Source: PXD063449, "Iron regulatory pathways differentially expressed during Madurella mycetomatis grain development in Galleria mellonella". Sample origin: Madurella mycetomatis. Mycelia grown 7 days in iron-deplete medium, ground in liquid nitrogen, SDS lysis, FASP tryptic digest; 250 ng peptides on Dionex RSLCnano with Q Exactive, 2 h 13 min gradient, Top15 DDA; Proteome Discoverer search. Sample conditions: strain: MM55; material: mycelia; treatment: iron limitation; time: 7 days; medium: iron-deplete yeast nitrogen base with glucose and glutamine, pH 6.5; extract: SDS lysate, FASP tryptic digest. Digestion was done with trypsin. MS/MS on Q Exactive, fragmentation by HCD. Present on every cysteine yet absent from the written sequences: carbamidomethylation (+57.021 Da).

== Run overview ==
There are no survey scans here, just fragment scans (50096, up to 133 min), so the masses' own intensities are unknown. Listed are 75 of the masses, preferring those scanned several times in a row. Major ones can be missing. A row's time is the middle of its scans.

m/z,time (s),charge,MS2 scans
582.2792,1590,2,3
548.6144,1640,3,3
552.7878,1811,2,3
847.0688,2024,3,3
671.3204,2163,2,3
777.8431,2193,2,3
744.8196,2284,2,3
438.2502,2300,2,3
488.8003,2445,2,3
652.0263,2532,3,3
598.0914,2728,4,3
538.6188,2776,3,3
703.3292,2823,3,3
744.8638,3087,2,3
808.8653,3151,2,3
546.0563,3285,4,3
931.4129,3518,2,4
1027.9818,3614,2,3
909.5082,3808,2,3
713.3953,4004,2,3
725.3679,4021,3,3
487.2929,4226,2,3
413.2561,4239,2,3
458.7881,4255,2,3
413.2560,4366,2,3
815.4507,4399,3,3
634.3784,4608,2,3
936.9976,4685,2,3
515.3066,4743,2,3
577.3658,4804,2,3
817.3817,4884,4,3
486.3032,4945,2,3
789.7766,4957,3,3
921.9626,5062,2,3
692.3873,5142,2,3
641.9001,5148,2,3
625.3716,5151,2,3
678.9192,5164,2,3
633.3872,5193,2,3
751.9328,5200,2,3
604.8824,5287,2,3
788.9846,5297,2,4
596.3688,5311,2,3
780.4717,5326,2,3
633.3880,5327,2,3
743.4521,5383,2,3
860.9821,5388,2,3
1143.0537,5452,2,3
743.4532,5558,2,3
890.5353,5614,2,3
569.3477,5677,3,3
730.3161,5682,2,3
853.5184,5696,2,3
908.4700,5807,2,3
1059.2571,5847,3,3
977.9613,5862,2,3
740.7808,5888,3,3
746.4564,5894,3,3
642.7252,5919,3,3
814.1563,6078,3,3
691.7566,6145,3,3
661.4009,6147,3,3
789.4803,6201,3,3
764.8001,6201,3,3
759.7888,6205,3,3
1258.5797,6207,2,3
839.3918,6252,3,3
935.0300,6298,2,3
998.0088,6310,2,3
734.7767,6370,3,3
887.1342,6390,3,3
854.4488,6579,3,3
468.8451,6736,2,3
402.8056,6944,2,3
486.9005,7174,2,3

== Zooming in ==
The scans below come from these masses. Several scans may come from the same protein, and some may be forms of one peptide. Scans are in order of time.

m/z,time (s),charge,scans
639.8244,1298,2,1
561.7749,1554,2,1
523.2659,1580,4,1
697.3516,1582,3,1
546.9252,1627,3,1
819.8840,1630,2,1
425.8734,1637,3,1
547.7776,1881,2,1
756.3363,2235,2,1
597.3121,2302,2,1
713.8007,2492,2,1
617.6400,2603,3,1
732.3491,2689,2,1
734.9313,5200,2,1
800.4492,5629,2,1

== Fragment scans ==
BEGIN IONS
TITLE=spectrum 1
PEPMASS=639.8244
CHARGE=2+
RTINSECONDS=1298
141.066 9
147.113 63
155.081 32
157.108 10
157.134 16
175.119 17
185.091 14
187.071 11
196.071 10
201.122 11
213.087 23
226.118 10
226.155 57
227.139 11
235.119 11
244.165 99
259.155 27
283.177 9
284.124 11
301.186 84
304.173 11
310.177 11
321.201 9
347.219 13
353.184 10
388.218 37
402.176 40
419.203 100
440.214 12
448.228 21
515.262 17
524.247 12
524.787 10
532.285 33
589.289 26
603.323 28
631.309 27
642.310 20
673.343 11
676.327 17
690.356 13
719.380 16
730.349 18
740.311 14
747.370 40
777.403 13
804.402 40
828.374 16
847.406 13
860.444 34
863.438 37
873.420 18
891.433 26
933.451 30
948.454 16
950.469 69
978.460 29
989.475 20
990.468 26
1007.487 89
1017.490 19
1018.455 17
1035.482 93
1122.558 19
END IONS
Annotation: 147.113: y1, 244.165: y2, 301.186: y3, 388.218: y4, 589.289: y7, 676.327: y8, 860.444: y10, 304.173: b2, 419.203: b3, 532.285: b4, 603.323: b5, 690.356: b6, 747.370: b7, 804.402: b8, 891.433: b9, 978.460: b10, 1035.482: b11, 226.155: y2-H2O, 227.139: y2-NH3, 283.177: y3-H2O, 402.176: b3-NH3, 515.262: b4-NH3, 730.349: b7-NH3, 873.420: b9-H2O, 1018.455: b11-NH3, 719.380: a7, 863.438: a9, 950.469: a10, 1007.487: a11, 631.309: precursor-NH3 2+, 155.081: int(GP)
Likeliest peptide: RFDLASGGSSGPK
ID confidence: confident
Other possibilities: none close
Source protein: Catalase-peroxidase (katG, A0A175WC99)

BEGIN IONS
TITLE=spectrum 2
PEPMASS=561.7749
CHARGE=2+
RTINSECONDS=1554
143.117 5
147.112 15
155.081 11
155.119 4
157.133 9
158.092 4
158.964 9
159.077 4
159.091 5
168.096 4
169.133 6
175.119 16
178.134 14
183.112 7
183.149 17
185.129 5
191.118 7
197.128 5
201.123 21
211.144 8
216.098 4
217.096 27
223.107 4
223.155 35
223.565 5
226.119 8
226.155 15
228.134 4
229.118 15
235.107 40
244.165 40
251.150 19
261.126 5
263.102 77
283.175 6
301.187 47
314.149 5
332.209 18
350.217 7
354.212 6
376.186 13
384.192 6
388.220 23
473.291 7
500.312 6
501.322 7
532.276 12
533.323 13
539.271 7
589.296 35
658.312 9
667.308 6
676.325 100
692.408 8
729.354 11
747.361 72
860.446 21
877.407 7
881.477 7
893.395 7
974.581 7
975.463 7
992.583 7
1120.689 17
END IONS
Against scan 1, the neutral mass is about 156.10 Da lighter. Recurring here: scan 1's y1, y2, y3, y4, y7, y8 and y10. Shifted by that mass: that scan's b3 to 263.102 (b2 here), b4 to 376.186 (b3 here).
Annotation: 147.112: y1, 244.165: y2, 301.187: y3, 388.220: y4, 532.276: y6, 589.296: y7, 676.325: y8, 747.361: y9, 860.446: y10, 975.463: y11, 263.102: b2, 376.186: b3, 226.155: y2-H2O, 283.175: y3-H2O, 658.312: y8-H2O, 729.354: y9-H2O, 235.107: a2, 155.081: int(GP), 157.133: int(LA-CO), 159.077: int(AS), 185.129: int(LA), 201.123: int(DL-CO), 216.098: int(ASG), 229.118: int(DL)
Likeliest peptide: FDLASGGSSGPK
ID confidence: confident
Other possibilities: none close
Source protein: Catalase-peroxidase (katG, A0A175WC99)

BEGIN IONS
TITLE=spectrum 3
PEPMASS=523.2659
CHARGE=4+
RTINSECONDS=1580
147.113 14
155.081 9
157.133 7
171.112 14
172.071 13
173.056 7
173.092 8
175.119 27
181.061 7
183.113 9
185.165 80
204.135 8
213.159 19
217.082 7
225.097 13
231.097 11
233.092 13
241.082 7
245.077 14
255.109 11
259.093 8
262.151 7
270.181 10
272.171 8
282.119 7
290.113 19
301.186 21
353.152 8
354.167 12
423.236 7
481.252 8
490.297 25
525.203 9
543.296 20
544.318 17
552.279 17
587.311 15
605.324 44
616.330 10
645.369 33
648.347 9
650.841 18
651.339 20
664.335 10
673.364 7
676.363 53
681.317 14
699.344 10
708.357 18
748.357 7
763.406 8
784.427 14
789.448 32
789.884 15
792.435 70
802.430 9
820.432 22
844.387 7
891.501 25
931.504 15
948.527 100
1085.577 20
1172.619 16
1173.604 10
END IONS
Annotation: 147.113: y1, 204.135: y2, 301.186: y3, 544.318: y5, 645.369: y6, 792.435: y7, 891.501: y8, 948.527: y9, 1085.577: y10, 543.296: y10 2+, 1172.619: y11, 650.841: y13 2+, 708.357: y14 2+, 789.884: y15 2+, 664.335: y20 3+, 213.159: b2, 270.181: b3, 931.504: y9-NH3, 699.344: y14-H2O 2+, 185.165: a2, 155.081: int(PG), 171.112: int(LG), 172.071: int(GN), 173.056: int(DG), 225.097: int(SH), 282.119: int(SHG), 651.339: y13 2+ iso1
Likeliest peptide: VLGAGNYDGASHGVFTSRPGK
ID confidence: confident
Other possibilities: none close
Source protein: Catalase-peroxidase (katG, A0A175WC99)

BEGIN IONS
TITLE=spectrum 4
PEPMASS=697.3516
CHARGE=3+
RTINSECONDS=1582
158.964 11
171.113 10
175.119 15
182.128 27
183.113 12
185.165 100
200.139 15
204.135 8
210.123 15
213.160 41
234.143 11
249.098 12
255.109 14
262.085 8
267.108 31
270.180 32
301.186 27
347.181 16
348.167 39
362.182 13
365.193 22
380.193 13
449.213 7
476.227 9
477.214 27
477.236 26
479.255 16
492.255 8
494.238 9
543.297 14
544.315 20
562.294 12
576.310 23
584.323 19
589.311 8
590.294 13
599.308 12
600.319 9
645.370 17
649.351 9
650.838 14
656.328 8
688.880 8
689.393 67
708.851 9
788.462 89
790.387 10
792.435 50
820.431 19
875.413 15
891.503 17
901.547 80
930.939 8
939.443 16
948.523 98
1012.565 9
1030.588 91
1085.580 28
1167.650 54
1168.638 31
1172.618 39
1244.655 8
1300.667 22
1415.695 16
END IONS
The same neutral mass as scan 3, at another charge and at about the same time. The peaks in common include that scan's y6, y7, y8, y9, y10, y10 2+, y11 and y13 2+.
Annotation: 204.135: y2, 301.186: y3, 544.315: y5, 645.370: y6, 792.435: y7, 891.503: y8, 948.523: y9, 1085.580: y10, 543.297: y10 2+, 1172.618: y11, 1300.667: y13, 650.838: y13 2+, 1415.695: y14, 875.413: y17 2+, 939.443: y19 2+, 213.160: b2, 270.180: b3, 790.387: b8, 930.939: y19-NH3 2+, 185.165: a2, 492.255: int(FTSR)
Likeliest peptide: VLGAGNYDGASHGVFTSRPGK
ID confidence: confident
Other possibilities: none close
Source protein: Catalase-peroxidase (katG, A0A175WC99)

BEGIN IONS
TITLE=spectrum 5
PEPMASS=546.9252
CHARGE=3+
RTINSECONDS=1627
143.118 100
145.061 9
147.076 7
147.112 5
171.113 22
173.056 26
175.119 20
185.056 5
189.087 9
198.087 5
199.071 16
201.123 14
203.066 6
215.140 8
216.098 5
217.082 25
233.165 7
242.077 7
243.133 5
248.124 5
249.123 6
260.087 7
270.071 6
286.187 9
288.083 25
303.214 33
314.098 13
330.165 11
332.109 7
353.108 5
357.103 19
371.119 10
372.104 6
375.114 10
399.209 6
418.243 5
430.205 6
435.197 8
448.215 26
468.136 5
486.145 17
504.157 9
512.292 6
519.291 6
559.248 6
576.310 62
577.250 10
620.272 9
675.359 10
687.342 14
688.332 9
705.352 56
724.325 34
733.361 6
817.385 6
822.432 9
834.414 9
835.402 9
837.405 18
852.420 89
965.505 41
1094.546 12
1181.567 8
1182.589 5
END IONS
Annotation: 147.112: y1, 303.214: y2, 418.243: y3, 519.291: y4, 576.310: y5, 705.352: y6, 852.420: y7, 965.505: y8, 1094.546: y9, 171.113: b2, 286.187: y2-NH3, 687.342: y6-H2O, 688.332: y6-NH3, 834.414: y7-H2O, 835.402: y7-NH3, 143.118: a2, 145.061: int(DG-CO), 173.056: int(DG), 185.056: int(DS-H2O), 189.087: int(SE-CO), 199.071: int(SE-H2O), 203.066: int(DS), 215.140: int(EL-CO), 217.082: int(SE), 242.077: int(GDS-H2O), 243.133: int(EL), 260.087: int(GDS), 288.083: int(DGD), 314.098: int(DSE-H2O), 330.165: int(SEL), 332.109: int(DSE), 375.114: int(DGDS), 430.205: int(GTDR)
Likeliest peptide: AVDGDSELFEGTDRK
ID confidence: confident
Other possibilities: none close
Source protein: Catalase-peroxidase (katG, A0A175WC99)

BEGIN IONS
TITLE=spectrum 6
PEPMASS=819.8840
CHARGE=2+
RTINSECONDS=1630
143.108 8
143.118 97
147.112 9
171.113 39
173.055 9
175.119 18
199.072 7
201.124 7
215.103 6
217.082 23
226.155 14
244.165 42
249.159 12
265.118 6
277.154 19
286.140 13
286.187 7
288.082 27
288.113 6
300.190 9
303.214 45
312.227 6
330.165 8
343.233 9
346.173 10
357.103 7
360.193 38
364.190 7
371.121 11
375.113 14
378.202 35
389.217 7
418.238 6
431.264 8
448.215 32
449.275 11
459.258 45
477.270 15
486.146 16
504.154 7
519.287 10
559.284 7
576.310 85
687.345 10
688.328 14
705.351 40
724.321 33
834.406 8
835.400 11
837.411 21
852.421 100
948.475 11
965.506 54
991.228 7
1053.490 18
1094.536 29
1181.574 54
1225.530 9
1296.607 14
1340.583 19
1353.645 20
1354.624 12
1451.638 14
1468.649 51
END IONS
The same neutral mass as scan 5, in a different charge state and at about the same time. The peaks in common include scan 5's y2, y3, y4, y5, y6, y7, y8 and y9.
Annotation: 147.112: y1, 303.214: y2, 418.238: y3, 519.287: y4, 576.310: y5, 705.351: y6, 852.421: y7, 965.506: y8, 1094.536: y9, 1181.574: y10, 1296.607: y11, 1468.649: y13, 171.113: b2, 286.140: b3, 286.187: y2-NH3, 559.284: y5-NH3, 687.345: y6-H2O, 688.328: y6-NH3, 834.406: y7-H2O, 835.400: y7-NH3, 948.475: y8-NH3, 1451.638: y13-NH3, 143.118: a2, 173.055: int(DG), 199.072: int(SE-H2O), 215.103: int(VD), 217.082: int(SE), 288.082: int(DGD), 330.165: int(SEL), 375.113: int(DGDS)
Likeliest peptide: AVDGDSELFEGTDRK
ID confidence: confident
Other possibilities: none close
Source protein: Catalase-peroxidase (katG, A0A175WC99)

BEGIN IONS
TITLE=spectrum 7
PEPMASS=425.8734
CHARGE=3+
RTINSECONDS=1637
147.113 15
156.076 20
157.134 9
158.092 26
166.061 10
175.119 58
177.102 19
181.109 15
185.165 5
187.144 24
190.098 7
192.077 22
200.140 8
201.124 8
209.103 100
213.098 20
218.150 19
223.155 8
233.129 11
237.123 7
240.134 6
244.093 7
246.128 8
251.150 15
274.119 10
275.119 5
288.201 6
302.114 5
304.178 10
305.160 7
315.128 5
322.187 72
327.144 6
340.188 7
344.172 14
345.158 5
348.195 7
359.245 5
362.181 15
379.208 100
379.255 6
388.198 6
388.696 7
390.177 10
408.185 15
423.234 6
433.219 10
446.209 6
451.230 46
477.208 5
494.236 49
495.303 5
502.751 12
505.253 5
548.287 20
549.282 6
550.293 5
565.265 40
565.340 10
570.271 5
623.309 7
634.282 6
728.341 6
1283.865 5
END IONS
Annotation: 175.119: y1, 379.208: y3, 494.236: y4, 728.341: y6, 209.103: b2, 322.187: b3, 451.230: b4, 548.287: b5, 158.092: y1-NH3, 305.160: y2-NH3, 362.181: y3-NH3, 477.208: y4-NH3, 304.178: b3-H2O, 433.219: b4-H2O, 181.109: a2, 423.234: a4, 223.155: int(HL-CO), 244.093: int(ADG), 251.150: int(HL), 340.188: int(LEP)
Likeliest peptide: AHLEPYADGFR
ID confidence: confident
Other possibilities: none close
Source protein: Catalase-peroxidase (katG, A0A175WC99)

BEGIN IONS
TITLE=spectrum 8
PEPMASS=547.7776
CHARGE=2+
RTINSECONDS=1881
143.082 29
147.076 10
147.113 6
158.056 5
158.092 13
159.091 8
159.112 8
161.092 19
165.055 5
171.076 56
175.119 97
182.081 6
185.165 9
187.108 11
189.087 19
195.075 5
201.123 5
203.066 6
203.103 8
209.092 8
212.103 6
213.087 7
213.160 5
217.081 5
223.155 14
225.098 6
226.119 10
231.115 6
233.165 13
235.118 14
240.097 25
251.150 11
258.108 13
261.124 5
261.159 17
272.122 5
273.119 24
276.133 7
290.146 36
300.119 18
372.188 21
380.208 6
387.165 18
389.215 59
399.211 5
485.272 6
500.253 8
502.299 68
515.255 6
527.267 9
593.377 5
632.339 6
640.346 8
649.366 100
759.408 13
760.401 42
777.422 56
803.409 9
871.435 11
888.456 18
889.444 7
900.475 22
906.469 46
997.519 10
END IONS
Annotation: 175.119: y1, 290.146: y2, 389.215: y3, 502.299: y4, 649.366: y5, 777.422: y6, 906.469: y7, 189.087: b2, 158.092: y1-NH3, 273.119: y2-NH3, 372.188: y3-NH3, 485.272: y4-NH3, 632.339: y5-NH3, 759.408: y6-H2O, 760.401: y6-NH3, 380.208: y6-H2O 2+, 888.456: y7-H2O, 889.444: y7-NH3, 171.076: b2-H2O, 300.119: b3-H2O, 161.092: a2, 185.165: int(LV-CO), 213.160: int(LV), 233.165: int(FL-CO), 240.097: int(EQ-H2O), 258.108: int(EQ), 261.159: int(FL), 276.133: int(QF)
Likeliest peptide: STEQFLVDR
ID confidence: confident
Other possibilities: none close
Source protein: Catalase-peroxidase (katG, A0A175WC99)

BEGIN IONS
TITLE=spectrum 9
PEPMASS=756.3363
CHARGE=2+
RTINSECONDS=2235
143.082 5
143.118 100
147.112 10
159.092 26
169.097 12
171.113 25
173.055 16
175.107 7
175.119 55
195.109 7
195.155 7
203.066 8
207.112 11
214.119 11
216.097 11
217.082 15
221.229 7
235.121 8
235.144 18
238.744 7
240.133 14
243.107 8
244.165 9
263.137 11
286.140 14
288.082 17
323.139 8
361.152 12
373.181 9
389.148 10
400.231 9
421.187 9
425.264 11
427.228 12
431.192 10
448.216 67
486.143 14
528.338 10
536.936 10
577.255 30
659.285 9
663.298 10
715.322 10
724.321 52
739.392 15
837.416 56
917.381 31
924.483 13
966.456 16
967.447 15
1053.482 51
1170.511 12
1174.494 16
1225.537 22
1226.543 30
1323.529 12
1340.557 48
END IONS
Annotation: 175.119: y1, 448.216: y4, 577.255: y5, 724.321: y6, 837.416: y7, 966.456: y8, 1053.482: y9, 1225.537: y11, 1340.557: y12, 171.113: b2, 286.140: b3, 373.181: y3-H2O, 431.192: y4-NH3, 1323.529: y12-NH3, 143.118: a2, 173.055: int(DG), 203.066: int(DS), 217.082: int(SE), 288.082: int(DGD), 1226.543: y11 iso1
Likeliest peptide: AVDGDSELFEGTDR with an M+1 precursor
ID confidence: confident
Other possibilities: none close
Source protein: Catalase-peroxidase (katG, A0A175WC99)

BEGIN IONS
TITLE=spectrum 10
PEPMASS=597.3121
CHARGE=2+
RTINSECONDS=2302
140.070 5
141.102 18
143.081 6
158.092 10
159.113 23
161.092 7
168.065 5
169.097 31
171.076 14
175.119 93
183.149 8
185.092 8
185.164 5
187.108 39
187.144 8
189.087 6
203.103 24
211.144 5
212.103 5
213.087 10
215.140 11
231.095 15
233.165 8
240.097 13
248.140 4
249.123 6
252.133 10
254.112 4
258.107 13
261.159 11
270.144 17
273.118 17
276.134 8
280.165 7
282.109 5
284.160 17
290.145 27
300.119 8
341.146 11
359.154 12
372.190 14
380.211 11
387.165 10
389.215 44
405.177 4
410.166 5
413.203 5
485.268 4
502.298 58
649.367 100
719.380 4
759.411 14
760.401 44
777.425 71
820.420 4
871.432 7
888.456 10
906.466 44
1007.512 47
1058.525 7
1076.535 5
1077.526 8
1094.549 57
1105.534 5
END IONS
Relative to scan 8, the neutral mass is about 99.07 Da heavier. The peaks in common include scan 8's y1, y2, y3, y4, y5, y6 and y7.
Annotation: 175.119: y1, 290.145: y2, 389.215: y3, 502.298: y4, 649.367: y5, 777.425: y6, 906.466: y7, 1007.512: y8, 1094.549: y9, 187.108: b2, 158.092: y1-NH3, 273.118: y2-NH3, 372.190: y3-NH3, 485.268: y4-NH3, 759.411: y6-H2O, 760.401: y6-NH3, 380.211: y6-H2O 2+, 888.456: y7-H2O, 1076.535: y9-H2O, 1077.526: y9-NH3, 169.097: b2-H2O, 270.144: b3-H2O, 159.113: a2, 161.092: int(ST-CO), 171.076: int(ST-H2O), 189.087: int(ST), 203.103: int(TE-CO), 213.087: int(TE-H2O), 231.095: int(TE), 233.165: int(FL-CO), 240.097: int(EQ-H2O), 248.140: int(QF-CO), 258.107: int(EQ), 261.159: int(FL), 276.134: int(QF), 341.146: int(TEQ-H2O), 359.154: int(TEQ), 387.165: int(EQF-H2O), 405.177: int(EQF)
Likeliest peptide: VSTEQFLVDR
ID confidence: confident
Other possibilities: none close
Source protein: Catalase-peroxidase (katG, A0A175WC99)

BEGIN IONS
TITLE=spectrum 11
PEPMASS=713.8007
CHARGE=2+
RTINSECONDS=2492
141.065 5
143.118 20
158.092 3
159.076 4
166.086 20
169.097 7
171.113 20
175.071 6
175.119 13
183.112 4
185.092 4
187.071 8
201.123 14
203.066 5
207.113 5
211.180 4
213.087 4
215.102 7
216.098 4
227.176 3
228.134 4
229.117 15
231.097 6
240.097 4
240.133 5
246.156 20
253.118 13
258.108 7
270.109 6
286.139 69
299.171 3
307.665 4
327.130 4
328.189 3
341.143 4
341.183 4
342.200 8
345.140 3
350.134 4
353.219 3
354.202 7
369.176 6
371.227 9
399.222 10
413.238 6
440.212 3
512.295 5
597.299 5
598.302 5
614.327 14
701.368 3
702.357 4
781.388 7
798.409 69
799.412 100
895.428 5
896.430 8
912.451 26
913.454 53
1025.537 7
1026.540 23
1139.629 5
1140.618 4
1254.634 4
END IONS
Annotation: 166.086: y1, 253.118: y2, 187.071: b2, 258.108: b3, 345.140: b4, 350.134: y3-H2O, 240.097: b3-H2O, 327.130: b4-H2O, 159.076: a2
Likeliest peptide: ADASQEQTEVDSF
ID confidence: leaning
Other possibilities: none close
Source protein: Catalase-peroxidase (katG, A0A175WC99), if the peptide is right

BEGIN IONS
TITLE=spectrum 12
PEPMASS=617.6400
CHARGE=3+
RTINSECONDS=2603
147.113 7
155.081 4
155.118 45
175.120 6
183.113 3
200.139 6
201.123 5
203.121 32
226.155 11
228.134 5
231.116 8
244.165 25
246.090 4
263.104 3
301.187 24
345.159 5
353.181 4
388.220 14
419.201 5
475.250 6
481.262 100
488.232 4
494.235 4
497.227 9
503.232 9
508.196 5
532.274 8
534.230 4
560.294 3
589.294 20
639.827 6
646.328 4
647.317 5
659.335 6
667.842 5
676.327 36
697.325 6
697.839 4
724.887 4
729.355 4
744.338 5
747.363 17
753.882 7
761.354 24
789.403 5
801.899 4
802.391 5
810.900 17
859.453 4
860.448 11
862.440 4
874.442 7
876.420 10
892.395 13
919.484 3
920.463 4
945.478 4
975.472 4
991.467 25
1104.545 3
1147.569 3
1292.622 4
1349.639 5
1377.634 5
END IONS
Relative to scan 1, this peptide measures about 572.26 Da heavier. The peaks in common include scan 1's y1, y2, y3, y4, y7, y8 and y10. Shifted by that mass: scan 1's b3 to 991.467 (b8 here), b4 to 1104.545 (b9 here).
Annotation: 147.113: y1, 244.165: y2, 301.187: y3, 388.220: y4, 475.250: y5, 532.274: y6, 589.294: y7, 676.327: y8, 747.363: y9, 860.448: y10, 975.472: y11, 639.827: y13 2+, 753.882: y15 2+, 810.900: y16 2+, 876.420: y17 2+, 231.116: b2, 345.159: b3, 991.467: b8, 1104.545: b9, 226.155: y2-H2O, 729.355: y9-H2O, 801.899: y16-H2O 2+, 802.391: y16-NH3 2+, 203.121: a2, 155.081: int(GP), 200.139: int(NL-CO), 228.134: int(NL), 246.090: int(MN), 263.104: int(FD), 419.201: int(DRF), 534.230: int(DRFD)
Likeliest peptide: VMNLDRFDLASGGSSGPK
ID confidence: confident
Other possibilities: none close
Source protein: Catalase-peroxidase (katG, A0A175WC99)

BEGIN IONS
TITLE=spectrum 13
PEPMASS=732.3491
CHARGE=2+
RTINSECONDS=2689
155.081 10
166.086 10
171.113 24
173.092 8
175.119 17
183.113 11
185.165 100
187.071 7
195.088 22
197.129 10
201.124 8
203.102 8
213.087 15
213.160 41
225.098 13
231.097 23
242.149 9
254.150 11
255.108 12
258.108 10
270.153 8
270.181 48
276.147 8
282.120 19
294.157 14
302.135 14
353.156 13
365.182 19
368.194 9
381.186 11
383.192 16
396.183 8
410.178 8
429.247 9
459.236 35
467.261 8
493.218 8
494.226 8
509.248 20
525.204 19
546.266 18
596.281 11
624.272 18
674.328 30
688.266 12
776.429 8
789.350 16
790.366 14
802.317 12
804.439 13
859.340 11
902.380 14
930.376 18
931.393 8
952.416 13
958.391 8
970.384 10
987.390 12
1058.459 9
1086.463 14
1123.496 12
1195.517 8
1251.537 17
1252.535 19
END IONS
Compared with scan 4, the neutral mass is about 626.35 Da lighter. Recurring here: scan 4's b2 and b3. Shifted by that mass: that scan's y7 to 166.086 (y1 here), y10 to 459.236 (y4 here), y11 to 546.266 (y5 here), y13 to 674.328 (y7 here), y14 to 789.350 (y8 here).
Annotation: 166.086: y1, 459.236: y4, 546.266: y5, 674.328: y7, 789.350: y8, 952.416: y9, 1251.537: y13, 213.160: b2, 270.181: b3, 790.366: b8, 185.165: a2, 242.149: int(LGA), 282.120: int(SHG), 294.157: int(HGV), 353.156: int(GASH), 381.186: int(SHGV), 1252.535: y13 iso1
Likeliest peptide: VLGAGNYDGASHGVF
ID confidence: confident
Other possibilities: none close
Source protein: Catalase-peroxidase (katG, A0A175WC99)

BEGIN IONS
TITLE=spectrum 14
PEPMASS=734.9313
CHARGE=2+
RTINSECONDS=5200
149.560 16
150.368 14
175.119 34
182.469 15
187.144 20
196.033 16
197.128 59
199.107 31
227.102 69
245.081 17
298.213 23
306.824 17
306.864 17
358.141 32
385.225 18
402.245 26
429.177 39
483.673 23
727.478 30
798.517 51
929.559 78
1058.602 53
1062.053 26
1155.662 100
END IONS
Annotation: 175.119: y1, 402.245: y4, 727.478: y7, 798.517: y8, 929.559: y9, 1058.602: y10, 1155.662: y11, 385.225: y4-NH3, 197.128: b2-H2O, 187.144: a2, 199.107: int(PE-CO), 227.102: int(PE), 358.141: int(PEM), 429.177: int(PEMA)
Likeliest peptide: LTVPEMAVLIGGLR
ID confidence: confident
Other possibilities: none close
Source protein: Catalase-peroxidase (katG, A0A175WC99)

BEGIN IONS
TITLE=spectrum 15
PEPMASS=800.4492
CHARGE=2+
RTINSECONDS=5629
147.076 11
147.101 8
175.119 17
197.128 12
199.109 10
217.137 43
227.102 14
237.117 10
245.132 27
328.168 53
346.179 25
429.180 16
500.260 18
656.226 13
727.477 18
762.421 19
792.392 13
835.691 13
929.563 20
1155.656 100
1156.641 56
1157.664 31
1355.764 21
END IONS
Relative to scan 14, the neutral mass is about 131.04 Da heavier. The peaks in common include scan 14's y1, y7, y9 and y11.
Annotation: 175.119: y1, 727.477: y7, 929.563: y9, 1155.656: y11, 1355.764: y13, 245.132: b2, 346.179: b3, 328.168: b3-H2O, 217.137: a2, 197.128: int(VP), 199.109: int(PE-CO), 227.102: int(PE), 429.180: int(PEMA)
Likeliest peptide: MLTVPEMAVLIGGLR
ID confidence: fairly confident
Other possibilities: none close
Source protein: Catalase-peroxidase (katG, A0A175WC99)

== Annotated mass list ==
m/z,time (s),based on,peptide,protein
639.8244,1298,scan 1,RFDLASGGSSGPK,katG
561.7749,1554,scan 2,FDLASGGSSGPK,katG
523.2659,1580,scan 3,VLGAGNYDGASHGVFTSRPGK,katG
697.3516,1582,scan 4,VLGAGNYDGASHGVFTSRPGK,katG
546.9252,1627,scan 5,AVDGDSELFEGTDRK,katG
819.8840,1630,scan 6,AVDGDSELFEGTDRK,katG
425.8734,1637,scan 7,AHLEPYADGFR,katG
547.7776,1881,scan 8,STEQFLVDR,katG
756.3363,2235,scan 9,AVDGDSELFEGTDR with an M+1 precursor,katG
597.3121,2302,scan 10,VSTEQFLVDR,katG
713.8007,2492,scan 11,ADASQEQTEVDSF (uncertain),"katG, if the peptide is right"
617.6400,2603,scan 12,VMNLDRFDLASGGSSGPK,katG
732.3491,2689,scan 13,VLGAGNYDGASHGVF,katG
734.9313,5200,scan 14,LTVPEMAVLIGGLR,katG
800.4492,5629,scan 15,MLTVPEMAVLIGGLR,katG

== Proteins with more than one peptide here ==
- Scans 1, 2, 3, 4, 5, 6, 7, 8, 9, 10, 12, 13, 14 and 15: 12 peptides of Catalase-peroxidase (katG, A0A175WC99). These scans cover residues 587-597, 606-615, 620-655, 673-687 and 735-752 of its 753 residues. Scan 11 may belong here too.